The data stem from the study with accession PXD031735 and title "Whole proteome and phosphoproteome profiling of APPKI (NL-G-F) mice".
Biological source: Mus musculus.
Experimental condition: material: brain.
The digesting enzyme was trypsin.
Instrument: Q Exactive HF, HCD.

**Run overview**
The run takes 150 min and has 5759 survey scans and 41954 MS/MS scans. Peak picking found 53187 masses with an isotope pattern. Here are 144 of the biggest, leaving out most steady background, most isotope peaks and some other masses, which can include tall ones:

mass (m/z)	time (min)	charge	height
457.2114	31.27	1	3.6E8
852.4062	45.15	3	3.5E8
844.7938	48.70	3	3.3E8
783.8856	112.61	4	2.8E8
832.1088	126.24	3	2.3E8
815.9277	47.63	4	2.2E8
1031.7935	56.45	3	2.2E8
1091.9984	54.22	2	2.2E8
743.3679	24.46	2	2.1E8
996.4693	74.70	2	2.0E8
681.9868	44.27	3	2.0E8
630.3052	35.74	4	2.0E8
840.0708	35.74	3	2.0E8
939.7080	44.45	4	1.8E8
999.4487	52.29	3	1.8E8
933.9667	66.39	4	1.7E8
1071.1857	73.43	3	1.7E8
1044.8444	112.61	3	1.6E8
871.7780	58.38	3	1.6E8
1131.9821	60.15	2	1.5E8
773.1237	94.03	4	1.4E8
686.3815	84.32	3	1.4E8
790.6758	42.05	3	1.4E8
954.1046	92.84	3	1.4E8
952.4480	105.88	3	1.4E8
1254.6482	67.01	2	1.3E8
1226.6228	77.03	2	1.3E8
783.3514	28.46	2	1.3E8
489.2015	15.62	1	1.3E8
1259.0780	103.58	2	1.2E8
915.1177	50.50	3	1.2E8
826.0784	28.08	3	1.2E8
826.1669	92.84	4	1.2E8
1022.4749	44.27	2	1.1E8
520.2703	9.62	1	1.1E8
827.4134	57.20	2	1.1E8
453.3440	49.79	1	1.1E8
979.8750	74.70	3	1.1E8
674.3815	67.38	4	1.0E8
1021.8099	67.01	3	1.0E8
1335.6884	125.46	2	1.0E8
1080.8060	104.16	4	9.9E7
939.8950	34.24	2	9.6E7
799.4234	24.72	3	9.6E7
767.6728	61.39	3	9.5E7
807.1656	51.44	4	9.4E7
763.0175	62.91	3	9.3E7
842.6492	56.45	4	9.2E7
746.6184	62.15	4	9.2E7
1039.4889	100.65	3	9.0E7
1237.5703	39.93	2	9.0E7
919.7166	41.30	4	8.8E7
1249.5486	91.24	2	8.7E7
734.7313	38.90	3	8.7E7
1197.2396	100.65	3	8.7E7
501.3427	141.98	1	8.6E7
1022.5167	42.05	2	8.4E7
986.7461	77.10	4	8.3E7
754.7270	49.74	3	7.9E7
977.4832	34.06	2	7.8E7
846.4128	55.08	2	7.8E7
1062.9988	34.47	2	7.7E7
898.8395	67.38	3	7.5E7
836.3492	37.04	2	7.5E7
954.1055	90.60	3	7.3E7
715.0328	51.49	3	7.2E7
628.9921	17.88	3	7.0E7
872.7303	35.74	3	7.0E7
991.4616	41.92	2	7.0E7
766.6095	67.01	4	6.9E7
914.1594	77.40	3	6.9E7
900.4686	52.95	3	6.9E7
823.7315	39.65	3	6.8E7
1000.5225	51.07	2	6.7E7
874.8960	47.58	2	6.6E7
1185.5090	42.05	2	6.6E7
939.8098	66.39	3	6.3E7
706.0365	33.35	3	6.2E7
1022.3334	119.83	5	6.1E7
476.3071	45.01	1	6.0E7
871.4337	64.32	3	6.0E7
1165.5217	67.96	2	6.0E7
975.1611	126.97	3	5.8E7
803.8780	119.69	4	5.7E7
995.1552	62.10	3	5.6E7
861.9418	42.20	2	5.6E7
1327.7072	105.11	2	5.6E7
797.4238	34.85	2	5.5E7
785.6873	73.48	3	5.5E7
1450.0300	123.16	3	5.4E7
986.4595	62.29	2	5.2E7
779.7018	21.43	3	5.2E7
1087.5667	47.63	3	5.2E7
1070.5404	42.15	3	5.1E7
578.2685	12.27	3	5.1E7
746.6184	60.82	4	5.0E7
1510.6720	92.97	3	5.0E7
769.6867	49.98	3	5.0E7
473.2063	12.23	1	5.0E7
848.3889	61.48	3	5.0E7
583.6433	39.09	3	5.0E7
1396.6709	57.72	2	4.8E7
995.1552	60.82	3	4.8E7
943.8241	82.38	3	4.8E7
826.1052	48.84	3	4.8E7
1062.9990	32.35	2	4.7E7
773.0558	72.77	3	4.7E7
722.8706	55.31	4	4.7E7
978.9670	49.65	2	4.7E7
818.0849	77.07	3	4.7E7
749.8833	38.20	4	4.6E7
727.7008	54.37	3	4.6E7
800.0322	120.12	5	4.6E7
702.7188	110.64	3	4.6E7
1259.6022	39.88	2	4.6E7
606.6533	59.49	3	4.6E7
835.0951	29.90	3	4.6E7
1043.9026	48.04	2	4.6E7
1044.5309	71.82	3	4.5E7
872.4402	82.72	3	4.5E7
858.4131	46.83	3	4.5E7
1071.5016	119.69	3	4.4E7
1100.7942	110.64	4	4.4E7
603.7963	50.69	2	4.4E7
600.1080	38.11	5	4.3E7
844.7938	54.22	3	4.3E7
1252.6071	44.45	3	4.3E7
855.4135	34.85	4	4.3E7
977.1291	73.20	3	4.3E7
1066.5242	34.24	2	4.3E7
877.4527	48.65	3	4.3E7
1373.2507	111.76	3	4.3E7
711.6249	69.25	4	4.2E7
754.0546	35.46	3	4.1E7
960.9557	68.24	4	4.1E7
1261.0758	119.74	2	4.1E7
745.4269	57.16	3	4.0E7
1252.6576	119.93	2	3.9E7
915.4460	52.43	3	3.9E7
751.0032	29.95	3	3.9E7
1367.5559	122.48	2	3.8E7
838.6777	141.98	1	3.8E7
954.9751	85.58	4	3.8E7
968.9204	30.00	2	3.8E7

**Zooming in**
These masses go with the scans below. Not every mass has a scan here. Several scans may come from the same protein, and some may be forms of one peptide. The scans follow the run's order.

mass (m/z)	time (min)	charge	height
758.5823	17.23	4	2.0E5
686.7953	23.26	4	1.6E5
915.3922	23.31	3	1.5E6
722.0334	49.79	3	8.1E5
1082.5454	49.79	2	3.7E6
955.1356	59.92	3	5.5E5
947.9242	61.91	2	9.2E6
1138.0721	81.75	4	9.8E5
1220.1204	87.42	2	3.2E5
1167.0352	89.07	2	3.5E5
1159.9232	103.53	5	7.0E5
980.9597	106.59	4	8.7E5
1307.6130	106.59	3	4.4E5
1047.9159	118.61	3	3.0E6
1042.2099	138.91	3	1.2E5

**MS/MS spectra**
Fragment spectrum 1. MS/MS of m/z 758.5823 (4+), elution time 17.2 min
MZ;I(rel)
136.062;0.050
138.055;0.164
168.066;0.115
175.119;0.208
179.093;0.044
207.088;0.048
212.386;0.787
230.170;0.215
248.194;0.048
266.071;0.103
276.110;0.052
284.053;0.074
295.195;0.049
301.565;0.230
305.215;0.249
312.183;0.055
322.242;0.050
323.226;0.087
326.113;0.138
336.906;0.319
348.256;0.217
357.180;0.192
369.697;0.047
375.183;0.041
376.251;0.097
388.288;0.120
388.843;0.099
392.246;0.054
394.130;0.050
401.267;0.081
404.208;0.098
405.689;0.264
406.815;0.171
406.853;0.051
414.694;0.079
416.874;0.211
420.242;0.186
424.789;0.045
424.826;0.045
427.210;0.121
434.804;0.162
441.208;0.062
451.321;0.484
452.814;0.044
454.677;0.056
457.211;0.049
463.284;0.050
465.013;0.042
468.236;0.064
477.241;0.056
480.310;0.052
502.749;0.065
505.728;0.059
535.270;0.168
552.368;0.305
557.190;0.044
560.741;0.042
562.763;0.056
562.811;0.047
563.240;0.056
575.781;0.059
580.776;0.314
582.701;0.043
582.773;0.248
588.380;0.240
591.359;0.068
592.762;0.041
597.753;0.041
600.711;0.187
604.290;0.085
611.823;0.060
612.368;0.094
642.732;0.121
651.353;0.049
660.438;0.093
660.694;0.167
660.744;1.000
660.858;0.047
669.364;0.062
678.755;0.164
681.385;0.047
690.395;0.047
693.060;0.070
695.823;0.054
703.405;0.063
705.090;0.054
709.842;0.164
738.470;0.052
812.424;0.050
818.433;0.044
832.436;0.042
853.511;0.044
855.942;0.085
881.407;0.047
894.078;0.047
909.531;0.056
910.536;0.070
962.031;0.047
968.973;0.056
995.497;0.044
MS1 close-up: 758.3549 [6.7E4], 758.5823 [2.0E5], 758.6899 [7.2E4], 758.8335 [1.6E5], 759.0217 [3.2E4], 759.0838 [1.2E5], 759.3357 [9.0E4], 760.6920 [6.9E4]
First choice: (tmtpro)-DDS(ph)HS(ph)AEDSEDEK(tmtpro)DDHK(tmtpro)
Estimated probability: 60%
Could also be: (tmtpro)-DDS(ph)HSAEDS(ph)EDEK(tmtpro)DDHK(tmtpro), 20%; (tmtpro)-DDSHS(ph)AEDS(ph)EDEK(tmtpro)DDHK(tmtpro), 10%
The site of the modification is ambiguous.
From: Nuclear ubiquitous casein and cyclin-dependent kinase substrate 1 (Nucks1, Q80XU3)
Annotated peaks (first sequence): y(1) (451.321), y(2) (588.380), y(3) (703.405), y(4) (818.433), y(6) 2+ (690.395), y(8) 2+ (812.424), y(9) 2+ (855.942), b(1) (420.242), b(2) (535.270), y(6)-H2O 2+ (681.385), y(11)-H2O 2+ (968.973), b(3)-H3PO4 (604.290), b(5)-H3PO4 2+ (454.677), a(1) (392.246), intact tag (305.215)

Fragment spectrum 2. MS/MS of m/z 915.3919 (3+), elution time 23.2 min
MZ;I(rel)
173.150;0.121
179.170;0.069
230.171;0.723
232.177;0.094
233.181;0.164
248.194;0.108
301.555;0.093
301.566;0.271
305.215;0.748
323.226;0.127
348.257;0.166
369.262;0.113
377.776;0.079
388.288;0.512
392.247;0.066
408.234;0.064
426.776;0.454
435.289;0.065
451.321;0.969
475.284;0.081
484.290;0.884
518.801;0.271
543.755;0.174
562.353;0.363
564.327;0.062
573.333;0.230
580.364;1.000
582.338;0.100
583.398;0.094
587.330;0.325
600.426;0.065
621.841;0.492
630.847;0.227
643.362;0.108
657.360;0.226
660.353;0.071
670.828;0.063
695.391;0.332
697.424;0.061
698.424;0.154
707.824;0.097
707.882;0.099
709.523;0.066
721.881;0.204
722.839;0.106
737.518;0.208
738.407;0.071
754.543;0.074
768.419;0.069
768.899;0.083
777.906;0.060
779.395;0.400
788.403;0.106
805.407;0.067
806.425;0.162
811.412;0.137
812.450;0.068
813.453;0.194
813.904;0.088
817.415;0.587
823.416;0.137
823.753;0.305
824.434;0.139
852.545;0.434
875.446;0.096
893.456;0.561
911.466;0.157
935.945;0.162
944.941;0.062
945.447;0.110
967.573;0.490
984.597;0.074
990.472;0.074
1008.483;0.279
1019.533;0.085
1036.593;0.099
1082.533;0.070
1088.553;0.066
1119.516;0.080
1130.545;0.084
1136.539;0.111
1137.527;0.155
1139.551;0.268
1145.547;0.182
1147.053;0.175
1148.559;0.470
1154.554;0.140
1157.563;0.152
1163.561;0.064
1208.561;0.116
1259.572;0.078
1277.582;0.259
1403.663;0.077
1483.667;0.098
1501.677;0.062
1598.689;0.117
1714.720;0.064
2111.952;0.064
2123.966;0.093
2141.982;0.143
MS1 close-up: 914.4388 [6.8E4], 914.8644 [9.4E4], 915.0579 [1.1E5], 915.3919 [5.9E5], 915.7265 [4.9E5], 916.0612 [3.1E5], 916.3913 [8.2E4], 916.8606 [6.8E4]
First choice: (tmtpro)-K(tmtpro)DDS(ph)HS(ph)AEDS(ph)EDEK(tmtpro)
Estimated probability: 99%
From: Nuclear ubiquitous casein and cyclin-dependent kinase substrate 1 (Nucks1, Q80XU3)
Annotated peaks: y(1) (451.321), y(2) (580.364), y(3) (695.391), y(4) (824.434), b(1) (737.518), b(1) 2+ (369.262), b(2) (852.545), b(2) 2+ (426.776), b(3) (967.573), b(3) 2+ (484.290), y(2)-H2O (562.353), y(4)-H2O (806.425), y(5)-H3PO4 (893.456), y(6)-H3PO4 (1008.483), y(7)-H3PO4 (1137.527), y(8)-H3PO4 (1208.561), b(3)-H2O 2+ (475.284), b(4)-H3PO4 (1036.593), b(4)-H3PO4 2+ (518.801), b(5)-H3PO4 2+ (587.330), b(6)-H3PO4 2+ (670.828), a(1) (709.523), intact tag (305.215)

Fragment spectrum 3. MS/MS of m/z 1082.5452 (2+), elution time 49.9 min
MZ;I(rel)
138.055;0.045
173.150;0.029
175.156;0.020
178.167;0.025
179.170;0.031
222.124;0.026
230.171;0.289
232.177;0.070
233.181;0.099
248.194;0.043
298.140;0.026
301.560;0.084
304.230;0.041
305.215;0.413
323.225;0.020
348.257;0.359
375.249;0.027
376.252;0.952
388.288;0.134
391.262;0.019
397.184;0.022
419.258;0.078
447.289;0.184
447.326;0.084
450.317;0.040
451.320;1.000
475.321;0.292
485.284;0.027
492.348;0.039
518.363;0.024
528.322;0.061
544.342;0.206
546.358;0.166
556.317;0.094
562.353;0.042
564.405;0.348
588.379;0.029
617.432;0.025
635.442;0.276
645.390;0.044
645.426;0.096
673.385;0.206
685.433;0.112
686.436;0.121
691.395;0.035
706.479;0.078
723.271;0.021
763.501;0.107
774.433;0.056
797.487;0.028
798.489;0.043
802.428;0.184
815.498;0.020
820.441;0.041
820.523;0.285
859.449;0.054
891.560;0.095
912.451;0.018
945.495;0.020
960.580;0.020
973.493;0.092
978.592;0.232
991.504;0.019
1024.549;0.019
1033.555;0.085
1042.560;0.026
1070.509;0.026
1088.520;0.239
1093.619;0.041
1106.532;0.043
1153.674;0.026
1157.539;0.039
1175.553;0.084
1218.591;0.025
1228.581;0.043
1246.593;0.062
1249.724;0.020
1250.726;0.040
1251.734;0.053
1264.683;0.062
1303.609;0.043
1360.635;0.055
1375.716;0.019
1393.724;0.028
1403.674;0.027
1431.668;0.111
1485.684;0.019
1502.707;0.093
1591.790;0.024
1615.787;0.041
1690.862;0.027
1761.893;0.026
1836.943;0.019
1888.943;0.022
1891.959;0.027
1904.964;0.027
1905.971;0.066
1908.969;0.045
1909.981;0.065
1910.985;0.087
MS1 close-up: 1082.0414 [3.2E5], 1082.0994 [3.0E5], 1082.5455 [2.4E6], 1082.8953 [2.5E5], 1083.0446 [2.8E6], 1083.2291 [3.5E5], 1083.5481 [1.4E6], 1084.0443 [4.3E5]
First choice: (tmtpro)-AVS(ph)EEGNDSAGGAALK(tmtpro)
Estimated probability: 99%
From: Phosphodiesterase (Pde4d, E9PVU7)
Annotated peaks: y(1) (451.320), y(2) (564.405), y(3) (635.442), y(4) (706.479), y(5) (763.501), y(6) (820.523), y(7) (891.560), y(8) (978.592), y(9) (1093.619), y(11) (1264.683), y(12) (1393.724), b(1) (376.252), b(2) (475.321), y(3)-H2O (617.432), y(8)-H2O (960.580), y(12)-H2O (1375.716), y(14)-H3PO4 (1591.790), y(15)-H3PO4 (1690.862), b(3)-H3PO4 (544.342), b(4)-H3PO4 (673.385), b(5)-H3PO4 (802.428), b(6)-H3PO4 (859.449), b(7)-H3PO4 (973.493), b(8)-H3PO4 (1088.520), b(9)-H3PO4 (1175.553), b(10)-H3PO4 (1246.593), b(11)-H3PO4 (1303.609), b(12)-H3PO4 (1360.635), b(13)-H3PO4 (1431.668), b(14)-H3PO4 (1502.707), b(15)-H3PO4 (1615.787), a(1) (348.257), a(2) (447.326), prec-H3PO4 2+ (1033.555), intact tag (305.215)

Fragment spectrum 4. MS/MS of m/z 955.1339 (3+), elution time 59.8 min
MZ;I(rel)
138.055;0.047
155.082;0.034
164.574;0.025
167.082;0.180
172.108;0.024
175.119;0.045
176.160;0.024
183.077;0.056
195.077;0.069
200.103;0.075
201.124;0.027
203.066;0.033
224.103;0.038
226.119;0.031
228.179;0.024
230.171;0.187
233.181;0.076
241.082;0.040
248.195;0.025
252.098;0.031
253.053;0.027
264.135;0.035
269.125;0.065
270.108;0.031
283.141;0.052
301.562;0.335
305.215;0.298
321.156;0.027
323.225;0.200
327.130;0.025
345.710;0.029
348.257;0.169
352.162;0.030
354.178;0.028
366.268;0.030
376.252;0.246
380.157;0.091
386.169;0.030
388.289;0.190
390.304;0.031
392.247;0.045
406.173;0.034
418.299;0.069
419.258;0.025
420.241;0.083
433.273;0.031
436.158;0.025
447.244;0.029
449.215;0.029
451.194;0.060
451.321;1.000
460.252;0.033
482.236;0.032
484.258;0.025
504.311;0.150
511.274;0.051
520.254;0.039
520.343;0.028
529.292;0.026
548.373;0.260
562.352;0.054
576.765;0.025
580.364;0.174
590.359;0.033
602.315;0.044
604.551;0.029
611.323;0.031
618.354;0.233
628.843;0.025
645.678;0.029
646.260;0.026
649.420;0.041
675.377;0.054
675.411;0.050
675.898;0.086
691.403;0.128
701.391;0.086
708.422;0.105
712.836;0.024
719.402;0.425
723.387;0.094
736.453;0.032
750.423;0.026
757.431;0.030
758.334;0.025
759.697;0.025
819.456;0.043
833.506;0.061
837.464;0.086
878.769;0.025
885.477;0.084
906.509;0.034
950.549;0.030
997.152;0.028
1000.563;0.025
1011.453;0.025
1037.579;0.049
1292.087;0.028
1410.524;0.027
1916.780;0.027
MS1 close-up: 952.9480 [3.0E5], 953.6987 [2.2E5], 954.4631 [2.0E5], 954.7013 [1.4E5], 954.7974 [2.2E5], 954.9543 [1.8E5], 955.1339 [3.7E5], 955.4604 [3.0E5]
First choice: (tmtpro)-AQNTPSPGQAQADS(ph)SSLEQEK(tmtpro) as its M+2 isotope
Estimated probability: 40%
Could also be: (tmtpro)-AQNTPSPGQAQADSS(ph)SLEQEK(tmtpro) as its M+2 isotope, 30%; (tmtpro)-AQNTPS(ph)PGQAQADSSSLEQEK(tmtpro) as its M+2 isotope, 25%
The site of the modification is ambiguous.
From: Myotubularin-related protein 5 (Sbf1, Q6ZPE2)
Annotated peaks (first sequence): y(1) (451.321), y(2) (580.364), y(3) (708.422), y(4) (837.464), y(5) (950.549), y(6) (1037.579), b(1) (376.252), b(2) (504.311), b(3) (618.354), b(4) (719.402), y(2)-H2O (562.352), y(3)-H2O 2+ (345.710), y(4)-H2O (819.456), b(4)-H2O (701.391), b(6)-H2O (885.477), a(1) (348.257), a(3) (590.359), a(4) (691.403), internal PG (155.082), internal QA-CO (172.108), internal QA (200.103), internal SL (201.124), internal PGQ (283.141), internal PGQA (354.178), internal AQAD (386.169), internal PGQAQ (482.236), intact tag (305.215)

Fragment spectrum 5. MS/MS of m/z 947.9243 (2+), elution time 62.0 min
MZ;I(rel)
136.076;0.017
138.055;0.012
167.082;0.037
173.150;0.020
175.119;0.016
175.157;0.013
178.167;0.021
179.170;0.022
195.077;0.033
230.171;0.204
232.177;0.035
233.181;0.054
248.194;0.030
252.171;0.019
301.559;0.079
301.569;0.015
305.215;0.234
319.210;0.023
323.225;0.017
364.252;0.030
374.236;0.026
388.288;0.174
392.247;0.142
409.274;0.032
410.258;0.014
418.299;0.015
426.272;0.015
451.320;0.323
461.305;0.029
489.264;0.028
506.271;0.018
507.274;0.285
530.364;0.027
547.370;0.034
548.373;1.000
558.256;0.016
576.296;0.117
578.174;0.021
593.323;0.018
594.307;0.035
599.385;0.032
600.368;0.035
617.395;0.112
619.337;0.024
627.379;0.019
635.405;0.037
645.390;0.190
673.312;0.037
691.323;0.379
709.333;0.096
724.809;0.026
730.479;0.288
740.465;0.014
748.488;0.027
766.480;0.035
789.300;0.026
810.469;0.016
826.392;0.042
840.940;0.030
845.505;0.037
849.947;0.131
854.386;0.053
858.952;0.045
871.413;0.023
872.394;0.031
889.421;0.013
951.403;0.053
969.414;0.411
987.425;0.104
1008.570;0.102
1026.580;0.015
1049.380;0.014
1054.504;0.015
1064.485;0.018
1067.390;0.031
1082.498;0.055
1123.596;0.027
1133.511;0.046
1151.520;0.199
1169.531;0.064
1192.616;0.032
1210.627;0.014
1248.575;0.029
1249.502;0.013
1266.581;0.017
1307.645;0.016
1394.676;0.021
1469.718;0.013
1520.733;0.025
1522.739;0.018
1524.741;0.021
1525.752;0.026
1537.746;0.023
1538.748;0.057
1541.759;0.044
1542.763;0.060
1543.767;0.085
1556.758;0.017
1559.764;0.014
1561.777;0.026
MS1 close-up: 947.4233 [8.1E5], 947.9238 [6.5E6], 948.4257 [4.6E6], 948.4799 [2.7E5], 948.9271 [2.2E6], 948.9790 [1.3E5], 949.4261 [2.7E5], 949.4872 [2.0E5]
First choice: (tmtpro)-SDS(ph)DYDLS(ph)PK(tmtpro)
Estimated probability: 98%
From: Phosphodiesterase (Pde4d, E9PVU7)
Annotated peaks: y(1) (451.320), y(2) (548.373), b(1) (392.247), b(2) (507.274), b(4) (789.300), b(6) (1067.390), y(2)-H2O (530.364), y(3)-H3PO4 (617.395), y(4)-H3PO4 (730.479), y(5)-H3PO4 (845.505), y(6)-H3PO4 (1008.570), y(7)-H3PO4 (1123.596), b(2)-H2O (489.264), b(3)-H3PO4 (576.296), b(4)-H3PO4 (691.323), b(5)-H3PO4 (854.386), b(6)-H3PO4 (969.414), b(6)-H2O (1049.380), b(7)-H3PO4 (1082.498), b(8)-H3PO4 (1249.502), a(1) (364.252), imm. Y (136.076), intact tag (305.215)

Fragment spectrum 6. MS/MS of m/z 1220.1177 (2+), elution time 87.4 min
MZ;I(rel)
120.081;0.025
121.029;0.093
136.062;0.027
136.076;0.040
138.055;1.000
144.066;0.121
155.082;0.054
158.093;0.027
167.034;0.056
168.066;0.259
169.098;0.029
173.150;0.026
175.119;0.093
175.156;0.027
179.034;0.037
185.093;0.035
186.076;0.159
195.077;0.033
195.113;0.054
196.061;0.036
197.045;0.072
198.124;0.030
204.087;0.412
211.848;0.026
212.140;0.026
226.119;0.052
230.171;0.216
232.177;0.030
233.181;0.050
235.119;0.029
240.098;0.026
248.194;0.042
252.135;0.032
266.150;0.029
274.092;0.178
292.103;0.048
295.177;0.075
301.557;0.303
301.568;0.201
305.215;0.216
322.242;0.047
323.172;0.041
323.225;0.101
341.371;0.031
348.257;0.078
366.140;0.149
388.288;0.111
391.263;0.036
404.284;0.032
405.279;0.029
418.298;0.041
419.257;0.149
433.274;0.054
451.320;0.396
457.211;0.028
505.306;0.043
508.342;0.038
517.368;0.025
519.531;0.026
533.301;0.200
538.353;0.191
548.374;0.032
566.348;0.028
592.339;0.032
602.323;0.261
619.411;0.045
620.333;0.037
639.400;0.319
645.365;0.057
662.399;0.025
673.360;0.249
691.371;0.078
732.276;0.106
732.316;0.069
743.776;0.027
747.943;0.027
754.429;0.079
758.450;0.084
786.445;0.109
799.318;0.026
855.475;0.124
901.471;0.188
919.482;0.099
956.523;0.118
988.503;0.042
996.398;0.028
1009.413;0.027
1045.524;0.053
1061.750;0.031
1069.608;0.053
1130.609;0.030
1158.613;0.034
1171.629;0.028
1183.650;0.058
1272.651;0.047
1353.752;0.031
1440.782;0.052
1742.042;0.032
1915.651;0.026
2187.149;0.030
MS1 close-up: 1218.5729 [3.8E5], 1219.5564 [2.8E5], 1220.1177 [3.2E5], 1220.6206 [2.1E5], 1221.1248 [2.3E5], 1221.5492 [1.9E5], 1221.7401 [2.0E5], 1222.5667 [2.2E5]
First choice: (tmtpro)-NNSAIDS(ph)GINLTTDTSK(tmtpro)
Estimated probability: 55%
Could also be: (tmtpro)-NNS(ph)AIDSGINLTTDTSK(tmtpro), 45%
The site of the modification is ambiguous.
From: Plasma membrane calcium-transporting ATPase 2 (Atp2b2, Q9R0K7)
Annotated peaks (first sequence): y(1) (451.320), y(2) (538.353), y(3) (639.400), y(4) (754.429), y(5) (855.475), y(6) (956.523), y(7) (1069.608), y(8) (1183.650), y(10) (1353.752), b(1) (419.257), b(2) (533.301), b(3) (620.333), b(4) (691.371), b(6) (919.482), b(3)-H2O (602.323), b(4)-H2O (673.360), b(5)-H2O (786.445), b(6)-H2O (901.471), b(7)-H3PO4 (988.503), b(8)-H3PO4 (1045.524), b(9)-H3PO4 (1158.613), b(10)-H3PO4 (1272.651), a(1) (391.263), a(2) (505.306), intact tag (305.215)

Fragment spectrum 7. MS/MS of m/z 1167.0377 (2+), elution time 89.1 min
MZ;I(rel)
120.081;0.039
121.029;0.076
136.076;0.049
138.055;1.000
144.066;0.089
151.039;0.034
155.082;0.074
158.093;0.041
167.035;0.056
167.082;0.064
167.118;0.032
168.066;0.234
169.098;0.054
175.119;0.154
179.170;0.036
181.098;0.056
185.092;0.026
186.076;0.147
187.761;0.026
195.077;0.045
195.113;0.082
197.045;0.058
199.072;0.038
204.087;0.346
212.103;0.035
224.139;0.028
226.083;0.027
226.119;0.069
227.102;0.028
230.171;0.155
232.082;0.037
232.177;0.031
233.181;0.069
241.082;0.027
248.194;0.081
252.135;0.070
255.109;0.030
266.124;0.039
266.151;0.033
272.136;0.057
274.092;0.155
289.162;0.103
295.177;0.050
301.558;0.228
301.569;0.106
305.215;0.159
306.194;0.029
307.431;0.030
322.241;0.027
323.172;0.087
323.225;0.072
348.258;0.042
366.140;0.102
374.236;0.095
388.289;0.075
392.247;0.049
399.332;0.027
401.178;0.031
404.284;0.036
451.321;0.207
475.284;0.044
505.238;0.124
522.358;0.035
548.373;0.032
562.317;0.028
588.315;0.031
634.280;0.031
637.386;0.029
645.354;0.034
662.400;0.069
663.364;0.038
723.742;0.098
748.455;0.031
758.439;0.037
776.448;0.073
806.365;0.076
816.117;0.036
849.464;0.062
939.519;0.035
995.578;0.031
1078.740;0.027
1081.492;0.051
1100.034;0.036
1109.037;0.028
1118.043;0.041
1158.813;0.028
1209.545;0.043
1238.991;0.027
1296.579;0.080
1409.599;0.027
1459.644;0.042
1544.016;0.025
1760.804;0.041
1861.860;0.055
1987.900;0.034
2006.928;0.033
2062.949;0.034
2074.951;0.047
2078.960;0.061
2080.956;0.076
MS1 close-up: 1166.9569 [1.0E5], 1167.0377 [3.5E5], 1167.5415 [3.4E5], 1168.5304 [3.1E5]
First choice: (tmtpro)-S(ph)TSTLYSQFQTAESENR
Estimated probability: 70%
Could also be: (tmtpro)-ST(ph)STLYSQFQTAESENR, 20%
The site of the modification is ambiguous.
From: Myotubularin-related protein 5 (Sbf1, Q6ZPE2)
Annotated peaks (first sequence): y(1) (175.119), y(2) (289.162), y(4) (505.238), y(5) (634.280), y(7) (806.365), y(9) (1081.492), y(10) (1209.545), y(11) (1296.579), y(12) (1459.644), y(15) (1760.804), y(16) (1861.860), y(1)-NH3 (158.093), y(2)-NH3 (272.136), y(3)-NH3 (401.178), b(2)-H3PO4 (475.284), b(3)-H3PO4 (562.317), b(4)-H3PO4 (663.364), b(5)-H3PO4 (776.448), b(6)-H3PO4 (939.519), prec-H3PO4 2+ (1118.043), imm. F (120.081), imm. Y (136.076), intact tag (305.215)

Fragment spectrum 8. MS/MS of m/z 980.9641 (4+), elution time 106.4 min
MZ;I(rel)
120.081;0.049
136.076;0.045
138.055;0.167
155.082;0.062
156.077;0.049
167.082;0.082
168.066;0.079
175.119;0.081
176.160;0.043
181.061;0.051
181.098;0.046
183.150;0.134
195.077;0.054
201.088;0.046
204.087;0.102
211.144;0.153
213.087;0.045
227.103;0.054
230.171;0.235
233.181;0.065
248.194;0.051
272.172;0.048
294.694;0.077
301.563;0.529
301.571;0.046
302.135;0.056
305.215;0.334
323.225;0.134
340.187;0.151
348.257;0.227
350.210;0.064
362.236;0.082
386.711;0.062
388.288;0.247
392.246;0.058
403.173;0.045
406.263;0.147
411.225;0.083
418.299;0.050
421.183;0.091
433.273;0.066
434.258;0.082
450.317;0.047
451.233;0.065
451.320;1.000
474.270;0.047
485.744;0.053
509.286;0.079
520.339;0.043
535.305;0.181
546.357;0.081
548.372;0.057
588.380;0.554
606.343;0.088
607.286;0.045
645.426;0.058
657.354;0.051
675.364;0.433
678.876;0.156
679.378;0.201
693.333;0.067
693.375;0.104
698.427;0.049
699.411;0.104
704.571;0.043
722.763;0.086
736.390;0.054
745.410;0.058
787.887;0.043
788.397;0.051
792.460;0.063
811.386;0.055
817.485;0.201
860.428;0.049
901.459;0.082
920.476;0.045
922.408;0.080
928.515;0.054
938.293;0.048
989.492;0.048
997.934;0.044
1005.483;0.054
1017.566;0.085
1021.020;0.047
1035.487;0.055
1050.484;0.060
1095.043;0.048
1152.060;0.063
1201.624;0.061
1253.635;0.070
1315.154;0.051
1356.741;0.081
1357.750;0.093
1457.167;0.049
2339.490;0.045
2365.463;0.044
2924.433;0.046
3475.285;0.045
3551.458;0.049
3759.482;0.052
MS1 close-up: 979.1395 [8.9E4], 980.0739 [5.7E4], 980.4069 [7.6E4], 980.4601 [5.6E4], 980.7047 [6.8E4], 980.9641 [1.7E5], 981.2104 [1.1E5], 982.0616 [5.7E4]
First choice: (tmtpro)-TEAS(ph)PESM(ox)LS(ph)PSHGSNLIEDPLEAETQHK(tmtpro) as its M+2 isotope
Estimated probability: 50%
Could also be: (tmtpro)-TEAS(ph)PES(ph)M(ox)LSPSHGSNLIEDPLEAETQHK(tmtpro) as its M+2 isotope, 20%; (tmtpro)-TEAS(ph)PESM(ox)LSPS(ph)HGSNLIEDPLEAETQHK(tmtpro) as its M+2 isotope, 10%; (tmtpro)-TEAS(ph)PESM(ox)LSPSHGS(ph)NLIEDPLEAETQHK(tmtpro) as its M+2 isotope, 5%
The site of the modification is ambiguous.
From: Bromodomain-containing protein 8 (Brd8, Q8R3B7)
Annotated peaks (first sequence): y(1) (451.320), y(2) (588.380), y(2) 2+ (294.694), y(4) (817.485), y(6) (1017.566), y(6) 2+ (509.286), y(9) (1356.741), y(9) 2+ (678.876), y(10) 2+ (736.390), b(1) (406.263), b(2) (535.305), b(3) (606.343), y(3)-H2O (698.427), y(3)-NH3 (699.411), y(3)-NH3 2+ (350.210), y(5)-H2O (928.515), b(4)-H3PO4 (675.364), b(6)-H3PO4 (901.459), b(16)-H3PO4 2+ (997.934), internal AET (302.135), internal PLE (340.187), internal PLEA (411.225), intact tag (305.215), y(9) 2+ isotope (679.378), y(9) isotope (1357.750)

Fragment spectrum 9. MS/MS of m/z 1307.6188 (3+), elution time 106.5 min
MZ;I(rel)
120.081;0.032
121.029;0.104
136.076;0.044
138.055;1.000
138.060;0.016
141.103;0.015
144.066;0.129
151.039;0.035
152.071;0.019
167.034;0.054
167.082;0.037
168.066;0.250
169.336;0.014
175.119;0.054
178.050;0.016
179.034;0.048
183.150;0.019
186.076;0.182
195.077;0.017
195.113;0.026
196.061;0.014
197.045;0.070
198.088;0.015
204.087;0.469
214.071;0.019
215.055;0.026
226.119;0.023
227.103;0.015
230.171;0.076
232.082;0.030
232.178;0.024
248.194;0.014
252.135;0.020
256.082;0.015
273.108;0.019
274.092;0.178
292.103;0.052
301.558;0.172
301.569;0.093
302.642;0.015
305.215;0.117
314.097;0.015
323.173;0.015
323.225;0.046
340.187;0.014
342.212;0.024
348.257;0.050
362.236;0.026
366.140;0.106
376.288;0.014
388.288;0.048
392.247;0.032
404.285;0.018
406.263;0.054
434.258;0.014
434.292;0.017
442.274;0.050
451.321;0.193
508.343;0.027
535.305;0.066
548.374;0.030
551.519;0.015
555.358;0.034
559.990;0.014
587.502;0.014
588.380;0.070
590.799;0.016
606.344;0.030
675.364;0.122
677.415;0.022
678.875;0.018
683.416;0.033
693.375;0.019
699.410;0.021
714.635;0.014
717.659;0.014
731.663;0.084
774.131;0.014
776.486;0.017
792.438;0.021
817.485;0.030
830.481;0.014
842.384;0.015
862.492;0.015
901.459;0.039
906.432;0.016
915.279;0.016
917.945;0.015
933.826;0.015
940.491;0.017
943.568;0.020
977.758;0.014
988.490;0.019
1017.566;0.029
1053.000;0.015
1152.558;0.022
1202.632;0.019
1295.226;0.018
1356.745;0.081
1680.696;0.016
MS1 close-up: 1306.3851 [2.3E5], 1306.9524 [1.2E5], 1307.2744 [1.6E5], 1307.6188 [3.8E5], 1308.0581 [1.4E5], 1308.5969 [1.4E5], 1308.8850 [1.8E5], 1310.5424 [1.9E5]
First choice: (tmtpro)-TEAS(ph)PESM(ox)LS(ph)PSHGSNLIEDPLEAETQHK(tmtpro) as its M+2 isotope
Estimated probability: 30%
Could also be: (tmtpro)-TEASPES(ph)M(ox)LS(ph)PSHGSNLIEDPLEAETQHK(tmtpro) as its M+2 isotope, 15%; (tmtpro)-TEAS(ph)PESM(ox)LSPSHGS(ph)NLIEDPLEAETQHK(tmtpro) as its M+2 isotope, 10%; (tmtpro)-TEAS(ph)PESM(ox)LSPS(ph)HGSNLIEDPLEAETQHK(tmtpro) as its M+2 isotope, 10%
The site of the modification is ambiguous.
From: Bromodomain-containing protein 8 (Brd8, Q8R3B7), if the peptide is right
Annotated peaks (first sequence): y(1) (451.321), y(2) (588.380), y(4) (817.485), y(6) (1017.566), y(9) (1356.745), y(9) 2+ (678.875), b(1) (406.263), b(2) (535.305), b(3) (606.344), y(1)-NH3 (434.292), y(3)-NH3 (699.410), b(4)-H3PO4 (675.364), b(6)-H3PO4 (901.459), b(7)-H3PO4 (988.490), intact tag (305.215)

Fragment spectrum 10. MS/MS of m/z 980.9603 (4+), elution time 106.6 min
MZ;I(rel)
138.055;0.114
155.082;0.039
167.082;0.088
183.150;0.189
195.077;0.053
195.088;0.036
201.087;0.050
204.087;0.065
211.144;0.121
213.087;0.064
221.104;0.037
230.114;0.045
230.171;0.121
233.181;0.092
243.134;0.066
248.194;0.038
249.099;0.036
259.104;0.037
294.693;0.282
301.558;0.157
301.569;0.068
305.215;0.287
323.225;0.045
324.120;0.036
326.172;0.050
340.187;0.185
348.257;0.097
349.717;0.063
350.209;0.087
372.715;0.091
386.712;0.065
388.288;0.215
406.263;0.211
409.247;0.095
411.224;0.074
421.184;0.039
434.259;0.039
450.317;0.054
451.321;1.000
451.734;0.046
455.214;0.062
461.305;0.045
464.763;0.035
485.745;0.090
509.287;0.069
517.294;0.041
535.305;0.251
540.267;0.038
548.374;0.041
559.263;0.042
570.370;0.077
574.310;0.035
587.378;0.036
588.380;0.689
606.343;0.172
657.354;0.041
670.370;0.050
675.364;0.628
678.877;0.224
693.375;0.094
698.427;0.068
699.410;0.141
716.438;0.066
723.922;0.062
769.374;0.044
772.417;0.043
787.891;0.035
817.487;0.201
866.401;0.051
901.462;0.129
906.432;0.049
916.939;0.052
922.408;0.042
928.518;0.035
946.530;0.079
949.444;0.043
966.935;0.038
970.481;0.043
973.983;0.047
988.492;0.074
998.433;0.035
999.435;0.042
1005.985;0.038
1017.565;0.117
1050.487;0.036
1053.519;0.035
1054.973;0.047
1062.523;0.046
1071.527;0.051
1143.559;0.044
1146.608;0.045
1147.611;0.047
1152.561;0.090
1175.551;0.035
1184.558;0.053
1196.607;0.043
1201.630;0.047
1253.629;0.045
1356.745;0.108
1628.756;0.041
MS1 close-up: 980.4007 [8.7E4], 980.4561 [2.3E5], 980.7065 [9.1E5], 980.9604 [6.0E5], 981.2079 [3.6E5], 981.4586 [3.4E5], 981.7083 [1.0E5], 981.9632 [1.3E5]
First choice: (tmtpro)-TEAS(ph)PESM(ox)LS(ph)PSHGSNLIEDPLEAETQHK(tmtpro) as its M+2 isotope
Estimated probability: 70%
Could also be: (tmtpro)-TEAS(ph)PESM(ox)LSPS(ph)HGSNLIEDPLEAETQHK(tmtpro) as its M+2 isotope, 15%; (tmtpro)-TEAS(ph)PESM(ox)LSPSHGS(ph)NLIEDPLEAETQHK(tmtpro) as its M+2 isotope, 10%
The site of the modification is ambiguous.
From: Bromodomain-containing protein 8 (Brd8, Q8R3B7)
Annotated peaks (first sequence): y(1) (451.321), y(2) (588.380), y(2) 2+ (294.693), y(3) (716.438), y(4) (817.487), y(4) 2+ (409.247), y(5) (946.530), y(6) (1017.565), y(6) 2+ (509.287), y(7) (1146.608), y(9) (1356.745), y(9) 2+ (678.877), b(1) (406.263), b(2) (535.305), b(3) (606.343), b(6) (999.435), y(2)-H2O (570.370), y(3)-H2O (698.427), y(3)-NH3 (699.410), y(3)-NH3 2+ (350.209), y(5)-H2O (928.518), y(5)-H2O 2+ (464.763), y(9)-NH3 2+ (670.370), b(2)-H2O (517.294), b(4)-H3PO4 (675.364), b(5)-H3PO4 (772.417), b(6)-H3PO4 (901.462), b(7)-H3PO4 (988.492), internal PL-CO (183.150), internal HG (195.088), internal EA (201.087), internal PL (211.144), internal DP (213.087), internal TQ (230.114), internal IE (243.134), internal GSN (259.104), internal DPL (326.172), internal PLE (340.187), internal PLEA (411.224), internal IEDP (455.214), internal PLEAE (540.267), intact tag (305.215), y(7) isotope (1147.611)

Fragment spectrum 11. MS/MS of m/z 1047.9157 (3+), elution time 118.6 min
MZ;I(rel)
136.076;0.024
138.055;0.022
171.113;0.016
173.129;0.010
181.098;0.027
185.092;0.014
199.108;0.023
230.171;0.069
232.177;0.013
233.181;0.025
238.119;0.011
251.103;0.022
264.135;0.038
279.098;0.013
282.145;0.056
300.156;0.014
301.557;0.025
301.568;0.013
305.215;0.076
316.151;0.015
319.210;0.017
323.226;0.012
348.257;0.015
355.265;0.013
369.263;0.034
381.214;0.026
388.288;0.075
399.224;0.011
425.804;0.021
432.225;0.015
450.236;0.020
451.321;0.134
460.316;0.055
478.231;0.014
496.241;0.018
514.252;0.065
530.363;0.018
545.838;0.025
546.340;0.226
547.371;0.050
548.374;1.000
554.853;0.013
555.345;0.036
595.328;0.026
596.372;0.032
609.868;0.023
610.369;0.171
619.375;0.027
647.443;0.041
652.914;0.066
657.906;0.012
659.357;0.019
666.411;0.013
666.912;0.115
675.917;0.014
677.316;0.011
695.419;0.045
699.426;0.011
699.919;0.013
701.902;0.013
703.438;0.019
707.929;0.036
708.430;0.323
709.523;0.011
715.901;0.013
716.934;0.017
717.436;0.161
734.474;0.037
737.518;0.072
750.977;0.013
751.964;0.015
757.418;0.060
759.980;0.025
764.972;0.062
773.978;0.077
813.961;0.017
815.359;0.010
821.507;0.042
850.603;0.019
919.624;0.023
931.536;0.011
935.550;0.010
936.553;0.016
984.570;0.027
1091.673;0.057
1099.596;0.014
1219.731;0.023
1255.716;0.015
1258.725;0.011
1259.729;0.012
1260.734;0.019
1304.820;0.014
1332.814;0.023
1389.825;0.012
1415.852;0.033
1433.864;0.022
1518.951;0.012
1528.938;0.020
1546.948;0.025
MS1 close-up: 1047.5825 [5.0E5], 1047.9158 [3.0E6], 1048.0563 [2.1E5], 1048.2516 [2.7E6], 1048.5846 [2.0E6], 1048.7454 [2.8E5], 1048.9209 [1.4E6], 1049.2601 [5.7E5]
First choice: (tmtpro)-K(tmtpro)LS(ph)GDQITLPTTVDYSSVPK(tmtpro)
Estimated probability: 99%
From: Receptor-binding cancer antigen expressed on SiSo cells (Ebag9, Q9D0V7)
Annotated peaks: y(1) (451.321), y(2) (548.374), y(3) (647.443), y(4) (734.474), y(5) (821.507), y(6) (984.570), y(7) (1099.596), b(1) (737.518), b(1) 2+ (369.263), b(2) (850.603), b(2) 2+ (425.804), b(5) 2+ (595.328), b(6) 2+ (659.357), b(7) 2+ (715.901), y(2)-H2O (530.363), b(3)-H3PO4 (919.624), b(3)-H3PO4 2+ (460.316), b(5)-H3PO4 (1091.673), b(5)-H3PO4 2+ (546.340), b(6)-H3PO4 (1219.731), b(6)-H3PO4 2+ (610.369), b(7)-H3PO4 (1332.814), b(7)-H3PO4 2+ (666.912), b(8)-H3PO4 (1433.864), b(8)-H2O 2+ (757.418), b(9)-H3PO4 (1546.948), b(9)-H3PO4 2+ (773.978), b(9)-H2O 2+ (813.961), a(1) (709.523), internal PT-CO (171.113), internal PT-H2O (181.098), internal PT (199.108), internal YS (251.103), internal DY (279.098), internal PTT-H2O (282.145), internal PTT (300.156), internal TVD (316.151), internal PTTV (399.224), internal PTTVD (514.252), internal PTTVDY (677.316), imm. Y (136.076), intact tag (305.215)

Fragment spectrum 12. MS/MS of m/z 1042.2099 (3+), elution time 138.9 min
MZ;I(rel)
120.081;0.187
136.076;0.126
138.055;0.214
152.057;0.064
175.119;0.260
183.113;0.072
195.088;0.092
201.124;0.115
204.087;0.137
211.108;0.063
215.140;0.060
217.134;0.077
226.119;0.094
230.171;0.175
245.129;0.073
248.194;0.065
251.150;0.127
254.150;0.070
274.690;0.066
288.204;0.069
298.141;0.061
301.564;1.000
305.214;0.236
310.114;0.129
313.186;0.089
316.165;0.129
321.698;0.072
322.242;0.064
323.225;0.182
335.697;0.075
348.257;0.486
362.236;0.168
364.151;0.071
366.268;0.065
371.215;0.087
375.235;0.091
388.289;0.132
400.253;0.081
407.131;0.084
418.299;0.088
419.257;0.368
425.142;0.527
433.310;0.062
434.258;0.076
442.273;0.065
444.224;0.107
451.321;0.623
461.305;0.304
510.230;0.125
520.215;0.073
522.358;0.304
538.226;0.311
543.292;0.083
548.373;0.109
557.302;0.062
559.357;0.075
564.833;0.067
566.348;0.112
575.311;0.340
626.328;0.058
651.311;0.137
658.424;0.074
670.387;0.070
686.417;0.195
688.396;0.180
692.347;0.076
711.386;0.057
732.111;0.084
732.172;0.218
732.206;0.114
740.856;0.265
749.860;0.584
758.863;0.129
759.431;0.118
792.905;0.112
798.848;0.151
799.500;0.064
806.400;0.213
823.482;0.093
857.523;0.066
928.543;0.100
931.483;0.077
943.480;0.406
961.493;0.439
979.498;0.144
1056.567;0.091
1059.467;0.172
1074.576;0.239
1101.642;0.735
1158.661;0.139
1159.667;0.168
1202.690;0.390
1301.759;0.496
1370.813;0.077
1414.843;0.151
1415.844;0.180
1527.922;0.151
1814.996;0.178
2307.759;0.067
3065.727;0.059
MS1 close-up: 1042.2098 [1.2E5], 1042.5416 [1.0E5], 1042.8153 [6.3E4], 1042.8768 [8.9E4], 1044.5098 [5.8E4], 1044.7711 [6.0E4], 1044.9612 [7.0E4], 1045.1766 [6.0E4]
First choice: (tmtpro)-NSS(ph)IASDIHGDDLIVTPFAQVLASLR as its M+1 isotope
Estimated probability: 70%
Could also be: (tmtpro)-NS(ph)SIASDIHGDDLIVTPFAQVLASLR as its M+1 isotope, 25%
The site of the modification is ambiguous.
From: Phosphodiesterase (Pde4d, E9PVU7)
Annotated peaks (first sequence): y(1) (175.119), y(2) (288.204), y(3) (375.235), y(5) (559.357), y(6) (658.424), y(8) (857.523), y(10) (1101.642), y(11) (1202.690), y(12) (1301.759), y(13) (1414.843), y(14) (1527.922), y(17) (1814.996), b(1) (419.257), b(7) (1059.467), b(12) 2+ (798.848), b(3)-H3PO4 (575.311), b(4)-H3PO4 (688.396), b(5)-H3PO4 (759.431), b(7)-H3PO4 (961.493), b(8)-H3PO4 (1074.576), b(11)-H3PO4 2+ (692.347), b(12)-H3PO4 2+ (749.860), b(13)-H3PO4 2+ (806.400), internal HGD (310.114), internal PFA (316.165), internal HGDD (425.142), internal PFAQ (444.224), internal PFAQV (543.292), imm. F (120.081), intact tag (305.214), y(13) isotope (1415.844)

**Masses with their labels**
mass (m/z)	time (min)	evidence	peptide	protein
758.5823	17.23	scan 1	(tmtpro)-DDS(ph)HS(ph)AEDSEDEK(tmtpro)DDHK(tmtpro) (site uncertain)	Nucks1
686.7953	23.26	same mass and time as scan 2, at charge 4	(tmtpro)-K(tmtpro)DDS(ph)HS(ph)AEDS(ph)EDEK(tmtpro)	Nucks1
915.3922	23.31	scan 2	(tmtpro)-K(tmtpro)DDS(ph)HS(ph)AEDS(ph)EDEK(tmtpro)	Nucks1
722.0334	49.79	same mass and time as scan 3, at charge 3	(tmtpro)-AVS(ph)EEGNDSAGGAALK(tmtpro)	Pde4d
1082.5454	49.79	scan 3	(tmtpro)-AVS(ph)EEGNDSAGGAALK(tmtpro)	Pde4d
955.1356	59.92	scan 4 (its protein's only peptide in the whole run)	(tmtpro)-AQNTPSPGQAQADS(ph)SSLEQEK(tmtpro) as its M+2 isotope (site uncertain)	Sbf1 (rests on one peptide)
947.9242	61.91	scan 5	(tmtpro)-SDS(ph)DYDLS(ph)PK(tmtpro)	Pde4d
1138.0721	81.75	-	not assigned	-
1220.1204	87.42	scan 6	(tmtpro)-NNSAIDS(ph)GINLTTDTSK(tmtpro) (site uncertain)	Atp2b2
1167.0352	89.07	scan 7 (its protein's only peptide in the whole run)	(tmtpro)-S(ph)TSTLYSQFQTAESENR (site uncertain)	Sbf1 (rests on one peptide)
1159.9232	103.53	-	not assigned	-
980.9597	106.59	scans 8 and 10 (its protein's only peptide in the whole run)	(tmtpro)-TEAS(ph)PESM(ox)LS(ph)PSHGSNLIEDPLEAETQHK(tmtpro) as its M+2 isotope (site uncertain)	Brd8 (rests on one peptide)
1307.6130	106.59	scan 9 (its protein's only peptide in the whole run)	(tmtpro)-TEAS(ph)PESM(ox)LS(ph)PSHGSNLIEDPLEAETQHK(tmtpro) as its M+2 isotope (only a guess)	Brd8, if the peptide is right (rests on one peptide)
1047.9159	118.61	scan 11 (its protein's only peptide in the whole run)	(tmtpro)-K(tmtpro)LS(ph)GDQITLPTTVDYSSVPK(tmtpro)	Ebag9 (rests on one peptide)
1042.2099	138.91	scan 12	(tmtpro)-NSS(ph)IASDIHGDDLIVTPFAQVLASLR as its M+1 isotope (site uncertain)	Pde4d

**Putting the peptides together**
- Scans 1 and 2: 2 peptides of Nuclear ubiquitous casein and cyclin-dependent kinase substrate 1 (Nucks1, Q80XU3). These scans cover residues 70-87 of its 234 residues.
- Scans 3, 5 and 12: 3 peptides of Phosphodiesterase (Pde4d, E9PVU7). These scans cover residues 12-27, 190-199 and 204-229 of its 803 residues.
- Scans 4 and 7: 2 peptides of Myotubularin-related protein 5 (Sbf1, Q6ZPE2). These scans cover residues 1223-1243 and 1746-1762 of its 1867 residues.